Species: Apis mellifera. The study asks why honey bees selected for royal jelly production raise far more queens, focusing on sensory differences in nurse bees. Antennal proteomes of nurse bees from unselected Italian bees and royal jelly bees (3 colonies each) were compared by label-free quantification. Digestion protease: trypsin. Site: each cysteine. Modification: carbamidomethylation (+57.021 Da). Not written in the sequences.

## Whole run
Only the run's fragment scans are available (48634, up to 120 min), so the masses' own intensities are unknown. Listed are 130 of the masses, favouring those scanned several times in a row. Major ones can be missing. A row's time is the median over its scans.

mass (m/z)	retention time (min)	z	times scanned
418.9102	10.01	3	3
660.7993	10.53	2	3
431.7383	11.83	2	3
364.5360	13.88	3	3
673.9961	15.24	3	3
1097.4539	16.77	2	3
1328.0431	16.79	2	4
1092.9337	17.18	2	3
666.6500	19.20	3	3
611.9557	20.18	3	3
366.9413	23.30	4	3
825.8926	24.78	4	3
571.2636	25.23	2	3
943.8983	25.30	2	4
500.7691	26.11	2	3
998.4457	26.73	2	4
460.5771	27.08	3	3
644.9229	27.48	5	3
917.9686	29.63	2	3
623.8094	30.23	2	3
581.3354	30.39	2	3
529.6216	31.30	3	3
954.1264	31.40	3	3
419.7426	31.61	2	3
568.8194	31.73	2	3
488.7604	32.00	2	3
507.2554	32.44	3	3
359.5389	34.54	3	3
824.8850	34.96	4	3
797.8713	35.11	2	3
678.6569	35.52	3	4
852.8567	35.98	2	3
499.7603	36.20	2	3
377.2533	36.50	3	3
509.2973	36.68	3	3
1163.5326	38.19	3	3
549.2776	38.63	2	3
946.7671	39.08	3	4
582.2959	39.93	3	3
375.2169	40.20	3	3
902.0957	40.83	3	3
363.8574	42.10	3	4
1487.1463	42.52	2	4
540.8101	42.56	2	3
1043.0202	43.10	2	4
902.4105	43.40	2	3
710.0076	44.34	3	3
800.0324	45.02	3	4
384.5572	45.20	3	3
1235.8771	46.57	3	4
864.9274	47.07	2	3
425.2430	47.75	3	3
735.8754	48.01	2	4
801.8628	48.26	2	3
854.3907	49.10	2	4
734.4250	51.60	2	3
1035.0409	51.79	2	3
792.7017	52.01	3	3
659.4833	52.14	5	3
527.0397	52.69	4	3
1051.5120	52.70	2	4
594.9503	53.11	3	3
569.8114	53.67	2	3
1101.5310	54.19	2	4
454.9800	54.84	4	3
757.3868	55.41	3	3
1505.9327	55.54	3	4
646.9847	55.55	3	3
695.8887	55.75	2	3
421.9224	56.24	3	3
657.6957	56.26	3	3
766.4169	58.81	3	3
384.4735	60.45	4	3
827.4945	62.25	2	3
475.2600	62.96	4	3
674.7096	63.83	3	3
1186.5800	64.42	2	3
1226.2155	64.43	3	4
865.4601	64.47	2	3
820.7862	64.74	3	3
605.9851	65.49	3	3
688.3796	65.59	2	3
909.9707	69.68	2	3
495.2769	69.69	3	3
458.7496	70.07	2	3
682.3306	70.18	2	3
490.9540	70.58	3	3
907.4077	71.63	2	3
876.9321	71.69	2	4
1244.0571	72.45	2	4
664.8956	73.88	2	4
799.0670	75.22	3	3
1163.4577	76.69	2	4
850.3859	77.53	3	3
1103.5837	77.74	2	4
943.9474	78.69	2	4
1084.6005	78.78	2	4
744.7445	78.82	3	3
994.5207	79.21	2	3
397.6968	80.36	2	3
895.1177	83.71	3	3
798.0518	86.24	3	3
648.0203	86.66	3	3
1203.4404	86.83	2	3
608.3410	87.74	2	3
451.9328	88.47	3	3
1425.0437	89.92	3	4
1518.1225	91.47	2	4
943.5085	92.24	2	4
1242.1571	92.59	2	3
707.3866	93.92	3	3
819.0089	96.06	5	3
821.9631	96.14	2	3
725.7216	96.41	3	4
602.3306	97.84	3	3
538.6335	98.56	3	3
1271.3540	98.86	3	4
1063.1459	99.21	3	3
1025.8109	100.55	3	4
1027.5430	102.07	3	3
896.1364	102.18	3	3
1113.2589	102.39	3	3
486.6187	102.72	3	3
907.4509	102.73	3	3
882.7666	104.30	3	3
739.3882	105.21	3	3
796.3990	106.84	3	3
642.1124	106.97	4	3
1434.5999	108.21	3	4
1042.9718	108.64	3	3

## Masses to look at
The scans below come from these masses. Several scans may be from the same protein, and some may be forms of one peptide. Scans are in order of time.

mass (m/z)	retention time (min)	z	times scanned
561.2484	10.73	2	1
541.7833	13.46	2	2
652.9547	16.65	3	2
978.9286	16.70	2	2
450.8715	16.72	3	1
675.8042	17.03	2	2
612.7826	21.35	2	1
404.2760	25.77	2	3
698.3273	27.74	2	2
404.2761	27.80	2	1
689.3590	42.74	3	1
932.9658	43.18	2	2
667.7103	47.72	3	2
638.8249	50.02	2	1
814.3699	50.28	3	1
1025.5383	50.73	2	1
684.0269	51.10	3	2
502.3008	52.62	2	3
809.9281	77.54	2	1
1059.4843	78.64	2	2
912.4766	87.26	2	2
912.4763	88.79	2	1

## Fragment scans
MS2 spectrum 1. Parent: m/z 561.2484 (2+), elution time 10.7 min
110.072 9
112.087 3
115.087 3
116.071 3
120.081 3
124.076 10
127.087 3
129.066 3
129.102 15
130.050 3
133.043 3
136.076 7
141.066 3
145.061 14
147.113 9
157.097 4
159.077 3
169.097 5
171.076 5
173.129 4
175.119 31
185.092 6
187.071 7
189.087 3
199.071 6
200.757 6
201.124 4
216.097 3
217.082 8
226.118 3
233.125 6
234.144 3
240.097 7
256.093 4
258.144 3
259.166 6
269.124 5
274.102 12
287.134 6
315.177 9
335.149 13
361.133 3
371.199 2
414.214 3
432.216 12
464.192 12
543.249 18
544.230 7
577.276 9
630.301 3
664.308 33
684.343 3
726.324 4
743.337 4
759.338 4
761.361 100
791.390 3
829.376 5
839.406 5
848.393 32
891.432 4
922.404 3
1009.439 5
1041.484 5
Peak assignments: 175.119 is y1 +R; 335.149 is y2 +C; 464.192 is y3 +E; 577.276 is y4 +I; 664.308 is y5 +S; 761.361 is y6 +P; 848.393 is y7 +S; 145.061 is b2 +SG; 274.102 is b3 +E; 361.133 is b4 +S; 256.093 is b3-18; 157.097 is int SP-28; 159.077 is int GE-28; 173.129 is int SI-28; 185.092 is int SP; 187.071 is int GE; 189.087 is int ES-28; 199.071 is int ES-18; 201.124 is int SI; 217.082 is int ES; 112.087 is imm(R-17); 133.043 is imm(C(cam))
Match: SGESPSIECR (confident)

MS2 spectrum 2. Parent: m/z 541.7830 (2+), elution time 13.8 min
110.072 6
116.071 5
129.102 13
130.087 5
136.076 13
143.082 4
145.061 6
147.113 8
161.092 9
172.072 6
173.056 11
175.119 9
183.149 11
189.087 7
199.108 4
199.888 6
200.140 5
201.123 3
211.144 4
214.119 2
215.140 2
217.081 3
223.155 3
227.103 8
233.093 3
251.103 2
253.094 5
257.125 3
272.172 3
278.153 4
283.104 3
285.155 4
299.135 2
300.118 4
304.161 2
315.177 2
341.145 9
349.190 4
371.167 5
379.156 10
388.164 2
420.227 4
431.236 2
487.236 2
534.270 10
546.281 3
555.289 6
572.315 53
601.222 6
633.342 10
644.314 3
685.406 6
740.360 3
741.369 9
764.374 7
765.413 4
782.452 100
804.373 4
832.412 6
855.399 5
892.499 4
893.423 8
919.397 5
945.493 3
Peak assignments: 175.119 is y1 +R; 572.315 is y5; 782.452 is y7 +PL; 173.056 is b2 +DG; 555.289 is y5-17; 892.499 is y8-18; 283.104 is b3-18; 145.061 is a2; 183.149 is int PL-28; 211.144 is int PL; 214.119 is int NV; 299.135 is int PSN
Match: DGQPLPSNVR (confident)

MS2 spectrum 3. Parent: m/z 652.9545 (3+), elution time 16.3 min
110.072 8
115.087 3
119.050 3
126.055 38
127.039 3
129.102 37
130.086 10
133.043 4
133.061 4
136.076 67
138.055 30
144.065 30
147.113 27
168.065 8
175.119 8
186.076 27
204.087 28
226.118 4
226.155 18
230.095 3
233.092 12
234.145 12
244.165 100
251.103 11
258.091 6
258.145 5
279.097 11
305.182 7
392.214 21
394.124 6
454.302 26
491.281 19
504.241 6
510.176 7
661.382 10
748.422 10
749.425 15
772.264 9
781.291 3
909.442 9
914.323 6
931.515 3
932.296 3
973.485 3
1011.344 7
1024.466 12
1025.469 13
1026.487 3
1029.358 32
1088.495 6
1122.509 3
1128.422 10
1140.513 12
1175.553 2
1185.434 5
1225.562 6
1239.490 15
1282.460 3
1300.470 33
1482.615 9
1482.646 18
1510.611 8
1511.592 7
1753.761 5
Peak assignments: 147.113 is y1 +K; 244.165 is y2 +P; 454.302 is y4 +PI; 973.485 is y9; 1088.495 is y10 +D; 1225.562 is y11 +H; 1482.646 is y13 +PC; 781.291 is b7; 1185.434 is b11; 1300.470 is b12 +D; 1510.611 is b14 +PI; 129.102 is y1-18; 130.086 is y1-17; 226.155 is y2-18; 1282.460 is b12-18; 1482.615 is a14; 138.055 is ox HexNAc fragment; 144.065 is ox HexNAc fragment; 168.065 is ox HexNAc-2H2O; 186.076 is ox HexNAc-H2O; 204.087 is ox HexNAc; 1753.761 is Y0; 230.095 is int PC-28; 258.091 is int PC; 510.176 is int PCHD; 110.072 is imm(H); 133.043 is imm(C(cam))
Match: GDVPCHDTTSDDPIPK, carrying O-linked sugar of composition HexNAc1 (+203.079 Da) at an undetermined site (probable)

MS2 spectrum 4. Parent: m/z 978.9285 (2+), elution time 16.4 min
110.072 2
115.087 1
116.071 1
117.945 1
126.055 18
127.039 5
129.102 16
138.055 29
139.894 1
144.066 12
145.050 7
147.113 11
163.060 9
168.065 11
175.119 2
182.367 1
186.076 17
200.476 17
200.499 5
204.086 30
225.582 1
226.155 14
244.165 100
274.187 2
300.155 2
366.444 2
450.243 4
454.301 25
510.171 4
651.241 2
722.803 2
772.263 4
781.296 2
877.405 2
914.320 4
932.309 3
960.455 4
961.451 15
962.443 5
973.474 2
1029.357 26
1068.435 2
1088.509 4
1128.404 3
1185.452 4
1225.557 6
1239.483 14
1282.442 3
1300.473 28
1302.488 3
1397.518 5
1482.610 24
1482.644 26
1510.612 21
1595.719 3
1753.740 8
Peak assignments: 147.113 is y1 +K; 244.165 is y2 +P; 454.301 is y4 +PI; 973.474 is y9; 1088.509 is y10 +D; 1225.557 is y11 +H; 1482.644 is y13 +PC; 781.296 is b7; 1185.452 is b11; 1300.473 is b12 +D; 1397.518 is b13 +P; 1510.612 is b14 +I; 129.102 is y1-18; 226.155 is y2-18; 1282.442 is b12-18; 1482.610 is a14; 138.055 is ox HexNAc fragment; 144.066 is ox HexNAc fragment; 168.065 is ox HexNAc-2H2O; 186.076 is ox HexNAc-H2O; 204.086 is ox HexNAc; 877.405 is Y0(2+); 1753.740 is Y0; 110.072 is imm(H)
Match: GDVPCHDTTSDDPIPK and O-linked sugar of composition HexNAc1 (+203.079 Da), position not fixed by the fragments (probable)

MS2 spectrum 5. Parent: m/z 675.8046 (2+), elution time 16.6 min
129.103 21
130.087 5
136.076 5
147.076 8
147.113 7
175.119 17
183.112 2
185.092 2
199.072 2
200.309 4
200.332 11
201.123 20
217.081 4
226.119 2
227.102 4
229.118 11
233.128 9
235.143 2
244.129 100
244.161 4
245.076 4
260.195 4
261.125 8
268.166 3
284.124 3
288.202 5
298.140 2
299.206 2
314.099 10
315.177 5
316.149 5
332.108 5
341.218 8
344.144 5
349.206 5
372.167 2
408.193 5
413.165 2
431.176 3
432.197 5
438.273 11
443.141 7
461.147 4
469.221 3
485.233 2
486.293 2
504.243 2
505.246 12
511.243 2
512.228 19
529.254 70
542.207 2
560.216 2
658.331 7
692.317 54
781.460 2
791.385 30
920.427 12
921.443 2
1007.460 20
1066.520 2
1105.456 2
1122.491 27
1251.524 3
Peak assignments: 175.119 is y1 +R; 432.197 is y3 +PC; 529.254 is y4 +P; 692.317 is y5 +Y; 791.385 is y6 +V; 920.427 is y7 +E; 1007.460 is y8 +S; 1122.491 is y9 +D; 1251.524 is y10 +E; 229.118 is b2 +VE; 344.144 is b3 +D; 431.176 is b4 +S; 560.216 is b5 +E; 511.243 is y4-18; 512.228 is y4-17; 1105.456 is y9-17; 413.165 is b4-18; 542.207 is b5-18; 201.123 is a2; 316.149 is a3; 199.072 is int SE-18; 217.081 is int SE; 233.128 is int YP-28; 245.076 is int ED; 261.125 is int YP; 314.099 is int EDS-18; 332.108 is int EDS; 461.147 is int EDSE; 136.076 is imm(Y)
Match: VEDSEVYPPCR (confident)

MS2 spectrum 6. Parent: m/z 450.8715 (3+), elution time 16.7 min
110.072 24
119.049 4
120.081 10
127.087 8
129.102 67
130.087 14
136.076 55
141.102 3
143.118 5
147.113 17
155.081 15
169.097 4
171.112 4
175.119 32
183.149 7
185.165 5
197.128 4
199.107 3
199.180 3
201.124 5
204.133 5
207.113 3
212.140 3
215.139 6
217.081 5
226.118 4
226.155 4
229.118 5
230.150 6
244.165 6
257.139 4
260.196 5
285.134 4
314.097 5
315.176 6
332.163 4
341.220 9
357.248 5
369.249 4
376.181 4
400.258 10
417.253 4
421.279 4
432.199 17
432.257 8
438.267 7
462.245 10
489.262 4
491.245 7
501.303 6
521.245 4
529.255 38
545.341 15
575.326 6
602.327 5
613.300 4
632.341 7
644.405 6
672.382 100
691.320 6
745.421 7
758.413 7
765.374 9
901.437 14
The same neutral mass as scan 5, in a different charge state and at about the same time. Recurring here: scan 5's b2, y1, y3 and y4.
Peak assignments: 175.119 is y1 +R; 432.199 is y3 +PC; 529.255 is y4 +P; 229.118 is b2 +VE; 201.124 is a2; 136.076 is imm(Y)
Match: VEDSEVYPPCR (probable)

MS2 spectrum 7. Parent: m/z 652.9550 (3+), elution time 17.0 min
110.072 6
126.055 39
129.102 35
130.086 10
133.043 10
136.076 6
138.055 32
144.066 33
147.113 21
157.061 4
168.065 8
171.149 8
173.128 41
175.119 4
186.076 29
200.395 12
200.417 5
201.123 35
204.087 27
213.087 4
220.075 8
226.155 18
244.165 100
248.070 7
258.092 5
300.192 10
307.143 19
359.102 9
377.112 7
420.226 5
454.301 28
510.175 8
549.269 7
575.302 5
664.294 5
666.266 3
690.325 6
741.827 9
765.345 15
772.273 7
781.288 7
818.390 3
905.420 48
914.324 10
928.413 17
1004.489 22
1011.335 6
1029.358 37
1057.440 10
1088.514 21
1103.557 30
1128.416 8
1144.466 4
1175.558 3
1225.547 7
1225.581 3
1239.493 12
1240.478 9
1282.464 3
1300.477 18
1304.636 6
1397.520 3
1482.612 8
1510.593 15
Peak assignments: none
Match: no peptide assigned

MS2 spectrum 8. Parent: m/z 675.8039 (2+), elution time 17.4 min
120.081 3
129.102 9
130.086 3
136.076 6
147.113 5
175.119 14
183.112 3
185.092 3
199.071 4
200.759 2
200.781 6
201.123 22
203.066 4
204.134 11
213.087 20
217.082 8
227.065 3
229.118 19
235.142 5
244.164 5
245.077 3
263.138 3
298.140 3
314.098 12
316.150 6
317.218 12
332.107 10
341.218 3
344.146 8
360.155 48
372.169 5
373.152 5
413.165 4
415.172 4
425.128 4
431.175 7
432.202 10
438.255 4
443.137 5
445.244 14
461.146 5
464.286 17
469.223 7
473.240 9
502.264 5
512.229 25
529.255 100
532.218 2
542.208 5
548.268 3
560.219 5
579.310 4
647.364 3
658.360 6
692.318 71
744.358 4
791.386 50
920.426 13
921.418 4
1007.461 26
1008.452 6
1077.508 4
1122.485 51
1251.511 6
Same neutral mass as scan 6, in a different charge state. Recurring here: scan 6's b2, y1, y3 and y4.
Peak assignments: 175.119 is y1 +R; 432.202 is y3 +PC; 529.255 is y4 +P; 692.318 is y5 +Y; 791.386 is y6 +V; 920.426 is y7 +E; 1007.461 is y8 +S; 1122.485 is y9 +D; 229.118 is b2 +VE; 344.146 is b3 +D; 431.175 is b4 +S; 560.219 is b5 +E; 415.172 is y3-17; 512.229 is y4-17; 413.165 is b4-18; 542.208 is b5-18; 201.123 is a2; 316.150 is a3; 199.071 is int SE-18; 203.066 is int DS; 217.082 is int SE; 227.065 is int ED-18; 235.142 is int VY-28; 245.077 is int ED; 263.138 is int VY; 314.098 is int EDS-18; 332.107 is int EDS; 136.076 is imm(Y)
Match: VEDSEVYPPCR (confident)

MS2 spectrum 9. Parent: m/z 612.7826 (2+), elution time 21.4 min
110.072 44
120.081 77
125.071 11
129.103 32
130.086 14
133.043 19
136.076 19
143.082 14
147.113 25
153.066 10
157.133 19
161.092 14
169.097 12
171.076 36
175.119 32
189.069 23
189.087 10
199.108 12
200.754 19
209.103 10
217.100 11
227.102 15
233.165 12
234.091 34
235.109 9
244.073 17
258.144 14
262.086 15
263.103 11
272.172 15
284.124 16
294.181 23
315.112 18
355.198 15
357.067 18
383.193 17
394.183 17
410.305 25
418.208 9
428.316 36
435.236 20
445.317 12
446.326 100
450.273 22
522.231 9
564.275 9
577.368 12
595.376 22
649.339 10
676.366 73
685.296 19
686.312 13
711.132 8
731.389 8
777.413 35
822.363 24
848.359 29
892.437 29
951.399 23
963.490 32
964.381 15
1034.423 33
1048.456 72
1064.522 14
Peak assignments: 147.113 is y1 +K; 294.181 is y2 +F; 450.273 is y4 +GV; 676.366 is y6 +PE; 777.413 is y7 +T; 892.437 is y8 +D; 963.490 is y9 +A; 1064.522 is y10 +T; 262.086 is b2 +CT; 129.103 is y1-18; 130.086 is y1-17; 244.073 is b2-18; 315.112 is b3-18; 133.043 is a1; 234.091 is a2; 284.124 is int PEG; 383.193 is int PEGV; 120.081 is imm(F)
Match: CTADTPEGVFK (confident)
Probably mixed in: ALAHNAAHPEEEEPYR (3+, m/z 611.96): 175.119 is y1; 435.236 is y3; 564.275 is y4; 649.339 is b7; 822.363 is y6; 951.399 is y7; 1048.456 is y8

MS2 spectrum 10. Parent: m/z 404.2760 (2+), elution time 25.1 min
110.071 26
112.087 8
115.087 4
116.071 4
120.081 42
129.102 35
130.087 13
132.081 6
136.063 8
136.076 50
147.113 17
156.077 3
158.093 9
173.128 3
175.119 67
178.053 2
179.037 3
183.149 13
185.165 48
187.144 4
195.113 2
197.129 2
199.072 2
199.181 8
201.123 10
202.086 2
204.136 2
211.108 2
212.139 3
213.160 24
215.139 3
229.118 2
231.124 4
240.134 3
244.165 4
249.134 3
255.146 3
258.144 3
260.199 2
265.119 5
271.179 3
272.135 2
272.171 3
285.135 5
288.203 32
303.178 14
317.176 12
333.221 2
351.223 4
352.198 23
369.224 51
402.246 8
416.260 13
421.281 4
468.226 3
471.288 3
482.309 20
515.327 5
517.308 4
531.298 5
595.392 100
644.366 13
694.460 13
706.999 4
Peak assignments: 175.119 is y1 +R; 272.171 is y2 +P; 369.224 is y3 +P; 482.309 is y4 +I; 595.392 is y5 +L; 694.460 is y6 +V; 213.160 is b2 +IV; 158.093 is y1-17; 255.146 is y2-17; 352.198 is y3-17; 185.165 is a2; 195.113 is int PP; 421.281 is int LIPP; 112.087 is imm(R-17)
Match: IVLIPPR (probable)

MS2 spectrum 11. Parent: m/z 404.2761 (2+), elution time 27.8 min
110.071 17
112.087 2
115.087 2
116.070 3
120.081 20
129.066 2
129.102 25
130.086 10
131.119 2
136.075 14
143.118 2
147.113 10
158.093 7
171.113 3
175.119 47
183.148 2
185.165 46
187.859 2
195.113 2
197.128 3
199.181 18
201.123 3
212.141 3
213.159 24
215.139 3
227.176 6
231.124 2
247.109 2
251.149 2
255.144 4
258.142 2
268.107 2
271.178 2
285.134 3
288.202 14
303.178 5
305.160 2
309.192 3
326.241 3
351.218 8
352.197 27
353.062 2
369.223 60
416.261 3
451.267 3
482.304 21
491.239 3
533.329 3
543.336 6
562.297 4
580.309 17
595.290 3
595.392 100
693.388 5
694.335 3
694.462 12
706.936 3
The same precursor as scan 10, but 3 min later. The peaks in common include that scan's b2, y1, y3, y4, y5 and y6.
Peak assignments: 175.119 is y1 +R; 369.223 is y3 +PP; 482.304 is y4 +I; 595.392 is y5 +L; 694.462 is y6 +V; 213.159 is b2 +IV; 326.241 is b3 +L; 158.093 is y1-17; 255.144 is y2-17; 352.197 is y3-17; 185.165 is a2; 195.113 is int PP; 199.181 is int LI-28; 227.176 is int LI; 112.087 is imm(R-17)
Match: IVLIPPR (likely)

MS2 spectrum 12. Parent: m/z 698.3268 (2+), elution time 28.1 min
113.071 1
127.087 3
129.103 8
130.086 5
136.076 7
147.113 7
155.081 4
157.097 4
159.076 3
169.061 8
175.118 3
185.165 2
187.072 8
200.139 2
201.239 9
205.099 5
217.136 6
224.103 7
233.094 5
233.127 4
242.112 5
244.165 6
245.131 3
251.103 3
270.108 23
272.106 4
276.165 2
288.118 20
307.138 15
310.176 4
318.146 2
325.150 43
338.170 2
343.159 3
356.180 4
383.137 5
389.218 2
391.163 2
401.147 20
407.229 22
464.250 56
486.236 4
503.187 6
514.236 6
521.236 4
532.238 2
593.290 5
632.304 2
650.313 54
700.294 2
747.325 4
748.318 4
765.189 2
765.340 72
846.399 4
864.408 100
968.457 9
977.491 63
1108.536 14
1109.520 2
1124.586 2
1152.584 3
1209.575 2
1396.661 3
Peak assignments: 147.113 is y1 +K; 310.176 is y2 +Y; 407.229 is y3 +P; 464.250 is y4 +G; 593.290 is y5 +E; 650.313 is y6 +G; 765.340 is y7 +D; 864.408 is y8 +V; 977.491 is y9 +L; 1108.536 is y10 +M; 1209.575 is y11 +T; 187.072 is b2 +EG; 288.118 is b3 +T; 532.238 is b5 +ML; 129.103 is y1-18; 130.086 is y1-17; 389.218 is y3-18; 632.304 is y6-18; 747.325 is y7-18; 748.318 is y7-17; 846.399 is y8-18; 169.061 is b2-18; 270.108 is b3-18; 401.147 is b4-18; 514.236 is b5-18; 159.076 is a2; 127.087 is int GP-28; 155.081 is int GP; 205.099 is int TM-28; 217.136 is int ML-28; 233.094 is int TM; 245.131 is int ML; 318.146 is int GPY; 136.076 is imm(Y)
Match: EGTMLVDGEGPYK (confident)

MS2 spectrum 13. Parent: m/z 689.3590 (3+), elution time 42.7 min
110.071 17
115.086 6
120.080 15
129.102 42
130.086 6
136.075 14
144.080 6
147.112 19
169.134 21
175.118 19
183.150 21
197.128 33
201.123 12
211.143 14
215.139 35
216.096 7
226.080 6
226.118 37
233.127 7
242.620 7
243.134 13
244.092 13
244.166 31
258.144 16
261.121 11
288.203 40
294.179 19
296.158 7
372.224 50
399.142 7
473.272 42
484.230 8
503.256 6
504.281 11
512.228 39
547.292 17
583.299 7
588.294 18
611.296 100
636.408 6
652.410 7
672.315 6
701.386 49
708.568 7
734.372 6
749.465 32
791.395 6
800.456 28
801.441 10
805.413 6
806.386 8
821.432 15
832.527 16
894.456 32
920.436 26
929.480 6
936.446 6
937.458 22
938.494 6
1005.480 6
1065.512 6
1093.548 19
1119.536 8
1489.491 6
Peak assignments: 147.112 is y1 +K; 372.224 is y3 +PQ; 473.272 is y4 +T; 588.294 is y5 +D; 701.386 is y6 +I; 800.456 is y7 +V; 929.480 is y8 +E; 399.142 is b3 +HM(ox)N; 512.228 is b4 +I; 611.296 is b5 +V; 821.432 is b7 +PL; 129.102 is y1-18; 130.086 is y1-17; 258.144 is y2-17; 503.256 is b9-18(2+); 484.230 is a4; 583.299 is a5; 110.071 is imm(H)
Match: HM(ox)NIVPLTTNEVIDTPQK (confident)

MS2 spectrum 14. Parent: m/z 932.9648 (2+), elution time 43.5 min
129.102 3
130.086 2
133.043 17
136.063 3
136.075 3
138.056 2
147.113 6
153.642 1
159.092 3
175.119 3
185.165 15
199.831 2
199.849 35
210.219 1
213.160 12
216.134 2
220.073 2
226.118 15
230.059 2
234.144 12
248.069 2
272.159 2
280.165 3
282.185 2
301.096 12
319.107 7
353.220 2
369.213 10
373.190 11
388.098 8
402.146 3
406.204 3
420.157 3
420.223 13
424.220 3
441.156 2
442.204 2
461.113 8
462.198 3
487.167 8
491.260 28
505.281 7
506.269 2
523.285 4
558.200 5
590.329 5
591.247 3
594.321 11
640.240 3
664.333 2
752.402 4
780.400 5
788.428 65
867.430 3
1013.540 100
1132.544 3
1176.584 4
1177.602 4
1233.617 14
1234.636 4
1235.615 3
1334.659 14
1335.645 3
Peak assignments: 147.113 is y1 +K; 234.144 is y2 +S; 420.223 is y3 +W; 491.260 is y4 +A; 590.329 is y5 +V; 788.428 is y7 +PT; 1013.540 is y9 +PQ; 1233.617 is y11 +GY; 213.160 is b2 +LV; 373.190 is b3 +C; 129.102 is y1-18; 130.086 is y1-17; 216.134 is y2-18; 185.165 is a2; 220.073 is int CS-28; 226.118 is int PQ; 230.059 is int CS-18; 248.069 is int CS; 272.159 is int TVA; 301.096 is int CSA-18; 319.107 is int CSA; 369.213 is int PTVA; 420.157 is int CSAT; 424.220 is int PQPT; 523.285 is int PQPTV; 594.321 is int PQPTVA; 133.043 is imm(C(cam)); 136.075 is imm(Y); 159.092 is imm(W)
Match: LVCSATGYPQPTVAWSK (confident)

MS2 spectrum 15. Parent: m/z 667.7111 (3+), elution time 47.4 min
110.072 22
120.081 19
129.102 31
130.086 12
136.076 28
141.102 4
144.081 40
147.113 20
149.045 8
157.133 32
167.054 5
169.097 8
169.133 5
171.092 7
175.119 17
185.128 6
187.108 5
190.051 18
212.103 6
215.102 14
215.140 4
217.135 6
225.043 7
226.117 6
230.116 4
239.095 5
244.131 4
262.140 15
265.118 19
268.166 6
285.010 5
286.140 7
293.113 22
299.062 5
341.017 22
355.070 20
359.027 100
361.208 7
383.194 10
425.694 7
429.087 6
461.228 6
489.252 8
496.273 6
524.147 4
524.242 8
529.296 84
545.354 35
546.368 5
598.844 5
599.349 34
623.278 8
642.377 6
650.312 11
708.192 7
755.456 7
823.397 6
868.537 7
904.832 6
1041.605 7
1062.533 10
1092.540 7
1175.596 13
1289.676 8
Peak assignments: 147.113 is y1 +K; 262.140 is y2 +D; 361.208 is y3 +V; 529.296 is y5 +PA; 642.377 is y6 +I; 755.456 is y7 +I; 868.537 is y8 +L; 185.128 is b2 +AL; 129.102 is y1-18; 130.086 is y1-17; 244.131 is y2-18; 157.133 is a2; 268.166 is int PAV; 286.140 is int AVD; 383.194 is int PAVD; 110.072 is imm(H)
Match: ALPNGSSVHNGVLIIPAVDK (probable)

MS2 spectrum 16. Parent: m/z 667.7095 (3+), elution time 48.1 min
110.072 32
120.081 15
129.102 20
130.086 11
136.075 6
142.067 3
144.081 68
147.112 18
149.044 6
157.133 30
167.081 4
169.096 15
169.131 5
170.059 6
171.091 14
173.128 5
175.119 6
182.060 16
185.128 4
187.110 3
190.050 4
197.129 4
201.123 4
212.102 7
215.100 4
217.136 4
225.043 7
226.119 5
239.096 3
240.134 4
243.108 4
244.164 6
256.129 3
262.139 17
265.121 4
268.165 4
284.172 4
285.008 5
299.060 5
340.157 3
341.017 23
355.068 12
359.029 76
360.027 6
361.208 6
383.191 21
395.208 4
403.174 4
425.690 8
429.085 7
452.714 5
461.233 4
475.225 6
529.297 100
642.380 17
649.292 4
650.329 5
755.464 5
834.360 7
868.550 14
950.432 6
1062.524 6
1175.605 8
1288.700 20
Same precursor as scan 15. Shared peaks include that scan's b2, y1, y2, y3, y5, y6, y7 and y8.
Peak assignments: 147.112 is y1 +K; 262.139 is y2 +D; 361.208 is y3 +V; 529.297 is y5 +PA; 642.380 is y6 +I; 755.464 is y7 +I; 868.550 is y8 +L; 185.128 is b2 +AL; 129.102 is y1-18; 130.086 is y1-17; 157.133 is a2; 268.165 is int PAV; 383.191 is int PAVD; 110.072 is imm(H)
Match: ALPNGSSVHNGVLIIPAVDK (probable)

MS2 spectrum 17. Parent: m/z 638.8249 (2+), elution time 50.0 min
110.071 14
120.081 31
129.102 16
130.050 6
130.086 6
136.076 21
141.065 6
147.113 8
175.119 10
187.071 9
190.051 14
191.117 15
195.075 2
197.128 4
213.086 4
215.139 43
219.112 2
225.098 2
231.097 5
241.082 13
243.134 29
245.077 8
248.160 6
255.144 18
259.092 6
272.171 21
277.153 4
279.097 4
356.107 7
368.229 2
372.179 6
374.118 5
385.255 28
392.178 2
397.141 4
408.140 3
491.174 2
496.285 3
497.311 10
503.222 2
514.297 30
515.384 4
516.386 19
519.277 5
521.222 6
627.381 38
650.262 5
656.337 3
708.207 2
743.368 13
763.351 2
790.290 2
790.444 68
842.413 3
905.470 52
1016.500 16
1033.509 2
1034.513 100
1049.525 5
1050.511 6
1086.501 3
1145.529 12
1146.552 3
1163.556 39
Peak assignments: 175.119 is y1 +R; 272.171 is y2 +P; 385.255 is y3 +L; 514.297 is y4 +E; 627.381 is y5 +L; 790.444 is y6 +Y; 905.470 is y7 +D; 1034.513 is y8 +E; 1163.556 is y9 +E; 243.134 is b2 +IE; 372.179 is b3 +E; 650.262 is b5 +DY; 763.351 is b6 +L; 255.144 is y2-17; 368.229 is y3-17; 496.285 is y4-18; 1016.500 is y8-18; 215.139 is a2; 231.097 is int EE-28; 241.082 is int EE-18; 245.077 is int ED; 259.092 is int EE; 277.153 is int YL; 279.097 is int DY; 356.107 is int EED-18; 374.118 is int EED; 392.178 is int DYL; 408.140 is int EDY; 521.222 is int EDYL; 136.076 is imm(Y)
Match: IEEDYLELPR (confident)
Probably mixed in: AFQANTTPHHHHVEENEEGEEEGEDEVSHGDVTK (6+, m/z 638.28): 147.113 is y1; 219.112 is b2; 248.160 is y2; 519.277 is y5; 656.337 is y6; 743.368 is y7; 1086.501 is y10

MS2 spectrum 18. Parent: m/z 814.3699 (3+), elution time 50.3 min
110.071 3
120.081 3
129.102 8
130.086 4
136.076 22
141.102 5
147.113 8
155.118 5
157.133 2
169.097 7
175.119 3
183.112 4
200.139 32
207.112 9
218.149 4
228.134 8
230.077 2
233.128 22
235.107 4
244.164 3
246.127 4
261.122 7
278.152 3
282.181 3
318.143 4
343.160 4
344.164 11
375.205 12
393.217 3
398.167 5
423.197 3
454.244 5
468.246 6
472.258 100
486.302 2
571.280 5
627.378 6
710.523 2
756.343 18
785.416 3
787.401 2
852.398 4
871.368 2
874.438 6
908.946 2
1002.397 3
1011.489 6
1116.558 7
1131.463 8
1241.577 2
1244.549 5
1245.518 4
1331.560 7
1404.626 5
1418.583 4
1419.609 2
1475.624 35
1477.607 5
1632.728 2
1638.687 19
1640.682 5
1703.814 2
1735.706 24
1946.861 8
Peak assignments: 147.113 is y1 +K; 278.152 is y2 +M; 375.205 is y3 +P; 472.258 is y4 +P; 1946.861 is y17; 235.107 is b2 +YA; 871.368 is b15(2+); 129.102 is y1-18; 130.086 is y1-17; 454.244 is y4-18; 207.112 is a2; 318.143 is int PYG; 343.160 is int NID; 136.076 is imm(Y)
Match: YAPYGSSLEMDCRPNIDPPMK (probable)

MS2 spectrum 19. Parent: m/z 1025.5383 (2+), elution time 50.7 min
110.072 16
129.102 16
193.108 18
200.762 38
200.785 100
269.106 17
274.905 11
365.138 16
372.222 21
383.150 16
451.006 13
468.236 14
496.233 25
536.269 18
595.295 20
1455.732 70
Relative to scan 13, this peptide measures about 15.99 Da lighter. Shared peaks include scan 13's y3. Shifted by that mass: that scan's b3 to 383.150, b4 to 496.233, b5 to 595.295.
Peak assignments: 372.222 is y3 +PQK; 269.106 is b2 +HM; 383.150 is b3 +N; 496.233 is b4 +I; 595.295 is b5 +V; 129.102 is y1-18; 365.138 is b3-18; 468.236 is a4; 110.072 is imm(H)
Match: HMNIVPLTTNEVIDTPQK (probable)

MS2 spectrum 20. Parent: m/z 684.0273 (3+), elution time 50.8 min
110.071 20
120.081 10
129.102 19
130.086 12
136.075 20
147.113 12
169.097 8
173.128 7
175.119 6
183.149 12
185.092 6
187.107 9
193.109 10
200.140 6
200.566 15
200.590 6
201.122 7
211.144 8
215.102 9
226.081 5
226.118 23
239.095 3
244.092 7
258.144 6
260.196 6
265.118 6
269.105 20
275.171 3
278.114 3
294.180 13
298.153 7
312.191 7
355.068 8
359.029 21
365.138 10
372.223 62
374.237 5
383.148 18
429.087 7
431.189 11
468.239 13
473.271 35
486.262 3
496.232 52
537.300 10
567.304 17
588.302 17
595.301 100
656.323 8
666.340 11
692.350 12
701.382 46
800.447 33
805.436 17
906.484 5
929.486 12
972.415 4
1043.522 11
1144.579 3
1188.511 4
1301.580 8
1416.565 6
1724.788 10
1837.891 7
Same neutral mass as scan 19, in a different charge state and at about the same time. The peaks in common include that scan's b2, b3, b4, b5 and y3.
Peak assignments: 147.113 is y1 +K; 275.171 is y2 +Q; 372.223 is y3 +P; 473.271 is y4 +T; 588.302 is y5 +D; 701.382 is y6 +I; 800.447 is y7 +V; 929.486 is y8 +E; 1043.522 is y9 +N; 1144.579 is y10 +T; 269.105 is b2 +HM; 383.148 is b3 +N; 496.232 is b4 +I; 595.301 is b5 +V; 298.153 is b5(2+); 692.350 is b6 +P; 805.436 is b7 +L; 906.484 is b8 +T; 129.102 is y1-18; 130.086 is y1-17; 258.144 is y2-17; 365.138 is b3-18; 666.340 is b12-18(2+); 468.239 is a4; 567.304 is a5; 183.149 is int PL-28; 211.144 is int PL; 226.081 is int NE-18; 226.118 is int PQ; 244.092 is int NE; 294.180 is int PLT-18; 312.191 is int PLT; 656.323 is int PLTTNE; 110.071 is imm(H)
Match: HMNIVPLTTNEVIDTPQK (confident)

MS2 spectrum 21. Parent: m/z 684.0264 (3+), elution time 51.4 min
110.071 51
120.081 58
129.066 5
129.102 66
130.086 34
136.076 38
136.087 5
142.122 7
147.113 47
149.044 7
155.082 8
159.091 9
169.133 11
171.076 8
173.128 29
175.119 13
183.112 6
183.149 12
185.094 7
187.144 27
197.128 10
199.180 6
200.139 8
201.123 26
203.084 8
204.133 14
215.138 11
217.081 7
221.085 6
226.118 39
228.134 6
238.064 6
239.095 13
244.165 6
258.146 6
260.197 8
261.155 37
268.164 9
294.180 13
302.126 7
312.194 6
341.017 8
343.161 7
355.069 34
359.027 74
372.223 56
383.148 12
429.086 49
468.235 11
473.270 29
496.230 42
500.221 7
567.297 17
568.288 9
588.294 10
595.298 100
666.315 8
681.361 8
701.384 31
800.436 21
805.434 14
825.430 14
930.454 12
Same precursor as scan 20. Shared peaks include that scan's b5, b7, y1, y3, y4, y5, y6 and y7.
Peak assignments: 147.113 is y1 +K; 372.223 is y3 +PQ; 473.270 is y4 +T; 588.294 is y5 +D; 701.384 is y6 +I; 800.436 is y7 +V; 383.148 is b3 +HMN; 496.230 is b4 +I; 595.298 is b5 +V; 805.434 is b7 +PL; 129.102 is y1-18; 130.086 is y1-17; 258.146 is y2-17; 228.134 is y4-18(2+); 468.235 is a4; 343.161 is int NEV; 110.071 is imm(H)
Match: HMNIVPLTTNEVIDTPQK (confident)

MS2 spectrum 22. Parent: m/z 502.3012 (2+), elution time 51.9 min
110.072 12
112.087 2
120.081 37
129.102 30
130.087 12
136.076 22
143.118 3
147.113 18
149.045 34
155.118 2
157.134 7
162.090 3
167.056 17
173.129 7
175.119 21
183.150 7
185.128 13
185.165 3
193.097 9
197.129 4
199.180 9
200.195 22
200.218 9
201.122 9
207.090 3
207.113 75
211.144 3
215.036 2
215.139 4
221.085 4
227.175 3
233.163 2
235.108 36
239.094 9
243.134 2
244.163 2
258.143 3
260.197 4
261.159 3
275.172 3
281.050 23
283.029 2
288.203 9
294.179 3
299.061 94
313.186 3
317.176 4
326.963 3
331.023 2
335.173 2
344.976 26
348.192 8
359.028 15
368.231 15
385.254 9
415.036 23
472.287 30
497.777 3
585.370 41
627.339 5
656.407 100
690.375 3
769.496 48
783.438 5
Peak assignments: 175.119 is y1 +R; 288.203 is y2 +L; 385.254 is y3 +P; 472.287 is y4 +S; 585.370 is y5 +L; 656.407 is y6 +A; 769.496 is y7 +I; 235.108 is b2 +SF; 348.192 is b3 +I; 368.231 is y3-17; 207.113 is a2; 157.134 is int IA-28; 173.129 is int LS-28; 183.150 is int PL-28; 185.128 is int IA; 201.122 is int LS; 211.144 is int PL; 233.163 is int FI-28; 261.159 is int FI; 112.087 is imm(R-17); 120.081 is imm(F)
Match: SFIALSPLR (confident)

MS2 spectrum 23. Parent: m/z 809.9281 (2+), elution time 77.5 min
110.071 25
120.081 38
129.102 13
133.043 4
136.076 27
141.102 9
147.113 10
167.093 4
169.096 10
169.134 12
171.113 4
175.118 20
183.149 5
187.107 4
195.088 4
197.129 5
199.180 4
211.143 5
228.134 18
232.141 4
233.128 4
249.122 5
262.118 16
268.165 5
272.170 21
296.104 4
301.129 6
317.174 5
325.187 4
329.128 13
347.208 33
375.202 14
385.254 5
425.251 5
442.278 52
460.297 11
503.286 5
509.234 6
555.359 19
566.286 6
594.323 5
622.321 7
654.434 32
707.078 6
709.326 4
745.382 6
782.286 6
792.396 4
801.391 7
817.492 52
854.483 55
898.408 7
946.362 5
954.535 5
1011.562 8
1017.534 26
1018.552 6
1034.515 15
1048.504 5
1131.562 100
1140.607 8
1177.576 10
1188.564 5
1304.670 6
Peak assignments: 147.113 is y1 +K; 1034.515 is y9; 1131.562 is y10 +P; 566.286 is y10(2+); 171.113 is b2 +LG; 228.134 is b3 +G; 375.202 is b4 +F; 129.102 is y1-18; 347.208 is a4; 262.118 is int GGF; 509.234 is int PPDAQ; 622.321 is int PPDAQI; 120.081 is imm(F)
Match: LGGFLPPDAQIFESK (probable)

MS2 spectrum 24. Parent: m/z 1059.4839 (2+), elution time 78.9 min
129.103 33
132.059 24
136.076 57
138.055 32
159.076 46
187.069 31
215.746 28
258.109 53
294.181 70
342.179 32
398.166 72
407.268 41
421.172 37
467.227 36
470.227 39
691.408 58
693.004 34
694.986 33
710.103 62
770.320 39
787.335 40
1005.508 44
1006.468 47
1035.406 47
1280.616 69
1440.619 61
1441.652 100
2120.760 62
Peak assignments: 294.181 is y2 +FK; 407.268 is y3 +L; 691.408 is y6 +GNL; 1280.616 is y12; 159.076 is b2 +SA; 129.103 is y1-18; 398.166 is b5-18; 258.109 is int AGE; 421.172 is int AGEY; 136.076 is imm(Y)
Match: SAAGEYVCSGMDQAGNLLFK (probable)

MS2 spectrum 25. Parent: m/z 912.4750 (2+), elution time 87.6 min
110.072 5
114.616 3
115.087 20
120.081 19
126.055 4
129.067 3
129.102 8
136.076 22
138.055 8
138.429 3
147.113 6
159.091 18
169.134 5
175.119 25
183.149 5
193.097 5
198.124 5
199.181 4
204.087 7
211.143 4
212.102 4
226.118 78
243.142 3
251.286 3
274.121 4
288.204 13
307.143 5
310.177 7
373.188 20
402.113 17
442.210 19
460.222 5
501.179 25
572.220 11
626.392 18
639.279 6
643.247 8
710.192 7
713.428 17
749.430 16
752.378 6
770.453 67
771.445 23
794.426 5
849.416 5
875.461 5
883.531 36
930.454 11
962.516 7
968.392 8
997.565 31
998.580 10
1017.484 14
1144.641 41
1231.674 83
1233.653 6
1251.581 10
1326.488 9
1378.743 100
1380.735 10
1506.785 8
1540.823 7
Peak assignments: 175.119 is y1 +R; 288.204 is y2 +I; 626.392 is y6; 713.428 is y7 +S; 770.453 is y8 +G; 883.531 is y9 +L; 997.565 is y10 +N; 1144.641 is y11 +F; 1231.674 is y12 +S; 1378.743 is y13 +F; 1506.785 is y14 +Q; 875.461 is y16-17(2+); 193.097 is a2; 198.124 is int PQ-28; 226.118 is int PQ; 373.188 is int PQF; 120.081 is imm(F); 136.076 is imm(Y)
Match: GYPQFSFNLGSGPAIIR (confident)

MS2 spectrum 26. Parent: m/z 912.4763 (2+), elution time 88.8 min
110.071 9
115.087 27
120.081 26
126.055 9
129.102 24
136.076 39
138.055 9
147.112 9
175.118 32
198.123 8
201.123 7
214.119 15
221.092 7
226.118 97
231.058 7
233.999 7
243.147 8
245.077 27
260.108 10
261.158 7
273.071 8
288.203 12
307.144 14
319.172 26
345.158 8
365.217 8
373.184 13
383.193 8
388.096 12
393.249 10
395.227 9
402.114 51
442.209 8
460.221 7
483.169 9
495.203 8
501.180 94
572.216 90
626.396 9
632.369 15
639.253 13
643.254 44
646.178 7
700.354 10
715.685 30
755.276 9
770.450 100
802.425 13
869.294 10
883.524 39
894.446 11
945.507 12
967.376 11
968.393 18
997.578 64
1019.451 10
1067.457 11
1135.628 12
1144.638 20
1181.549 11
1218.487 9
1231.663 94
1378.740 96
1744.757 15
Same precursor as scan 25. Recurring here: scan 25's y2, y6, y8, y9, y10, y11, y12 and y13.
Peak assignments: 175.118 is y1 +R; 288.203 is y2 +I; 626.396 is y6; 770.450 is y8 +GS; 883.524 is y9 +L; 997.578 is y10 +N; 1144.638 is y11 +F; 1231.663 is y12 +S; 1378.740 is y13 +F; 802.425 is y15(2+) +PQ; 221.092 is b2 +GY; 226.118 is int GPA; 373.184 is int PQF; 120.081 is imm(F); 136.076 is imm(Y)
Match: GYPQFSFNLGSGPAIIR (confident)

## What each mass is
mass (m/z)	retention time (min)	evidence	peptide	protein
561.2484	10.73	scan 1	SGESPSIECR	Basement membrane-specific heparan sulfate proteoglycan core protein isoform X5 (A0A7M7MME5)
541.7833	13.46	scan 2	DGQPLPSNVR	Basement membrane-specific heparan sulfate proteoglycan core protein isoform X5 (A0A7M7MME5)
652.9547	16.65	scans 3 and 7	GDVPCHDTTSDDPIPK and O-linked sugar of composition HexNAc1 (+203.079 Da), position not fixed by the fragments	Basement membrane-specific heparan sulfate proteoglycan core protein isoform X5 (A0A7M7MME5)
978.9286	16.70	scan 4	GDVPCHDTTSDDPIPK + O-linked sugar of composition HexNAc1 (+203.079 Da) (site open)	Basement membrane-specific heparan sulfate proteoglycan core protein isoform X5 (A0A7M7MME5)
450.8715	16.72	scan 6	VEDSEVYPPCR	Basement membrane-specific heparan sulfate proteoglycan core protein isoform X5 (A0A7M7MME5)
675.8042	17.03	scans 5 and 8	VEDSEVYPPCR	Basement membrane-specific heparan sulfate proteoglycan core protein isoform X5 (A0A7M7MME5)
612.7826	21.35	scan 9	CTADTPEGVFK	Basement membrane-specific heparan sulfate proteoglycan core protein isoform X5 (A0A7M7MME5)
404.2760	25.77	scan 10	IVLIPPR	Basement membrane-specific heparan sulfate proteoglycan core protein isoform X5 (A0A7M7MME5)
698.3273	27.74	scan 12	EGTMLVDGEGPYK	Basement membrane-specific heparan sulfate proteoglycan core protein isoform X5 (A0A7M7MME5)
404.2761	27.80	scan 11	IVLIPPR (uncertain)	Basement membrane-specific heparan sulfate proteoglycan core protein isoform X5 (A0A7M7MME5), if the peptide is right
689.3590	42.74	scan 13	HM(ox)NIVPLTTNEVIDTPQK	Basement membrane-specific heparan sulfate proteoglycan core protein isoform X5 (A0A7M7MME5)
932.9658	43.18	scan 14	LVCSATGYPQPTVAWSK	Basement membrane-specific heparan sulfate proteoglycan core protein isoform X5 (A0A7M7MME5)
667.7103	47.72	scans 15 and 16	ALPNGSSVHNGVLIIPAVDK	Basement membrane-specific heparan sulfate proteoglycan core protein isoform X5 (A0A7M7MME5)
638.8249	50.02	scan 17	IEEDYLELPR	Basement membrane-specific heparan sulfate proteoglycan core protein isoform X5 (A0A7M7MME5)
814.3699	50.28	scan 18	YAPYGSSLEMDCRPNIDPPMK	Basement membrane-specific heparan sulfate proteoglycan core protein isoform X5 (A0A7M7MME5)
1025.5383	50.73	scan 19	HMNIVPLTTNEVIDTPQK	Basement membrane-specific heparan sulfate proteoglycan core protein isoform X5 (A0A7M7MME5)
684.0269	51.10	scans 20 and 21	HMNIVPLTTNEVIDTPQK	Basement membrane-specific heparan sulfate proteoglycan core protein isoform X5 (A0A7M7MME5)
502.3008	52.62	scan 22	SFIALSPLR	Basement membrane-specific heparan sulfate proteoglycan core protein isoform X5 (A0A7M7MME5)
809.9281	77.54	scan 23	LGGFLPPDAQIFESK	Basement membrane-specific heparan sulfate proteoglycan core protein isoform X5 (A0A7M7MME5)
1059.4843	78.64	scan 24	SAAGEYVCSGMDQAGNLLFK	Basement membrane-specific heparan sulfate proteoglycan core protein isoform X5 (A0A7M7MME5)
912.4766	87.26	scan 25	GYPQFSFNLGSGPAIIR	Basement membrane-specific heparan sulfate proteoglycan core protein isoform X5 (A0A7M7MME5)
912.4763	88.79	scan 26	GYPQFSFNLGSGPAIIR	Basement membrane-specific heparan sulfate proteoglycan core protein isoform X5 (A0A7M7MME5)

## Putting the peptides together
- Scans 1, 2, 3, 4, 5, 6, 8, 9, 10, 12, 13, 14, 15, 16, 17, 18, 19, 20, 21, 22, 23, 24, 25 and 26: 16 peptides of Basement membrane-specific heparan sulfate proteoglycan core protein isoform X5 (LOC409722, A0A7M7MME5). These scans cover residues 3029-3063, 3098-3124, 3160-3199, 3212-3218, 3223-3232, 3335-3354, 3511-3521, 3542-3562, 3568-3582, 3628-3636, 3678-3694 and 3715-3727 of its 3931 residues. Scan 11 may belong here too.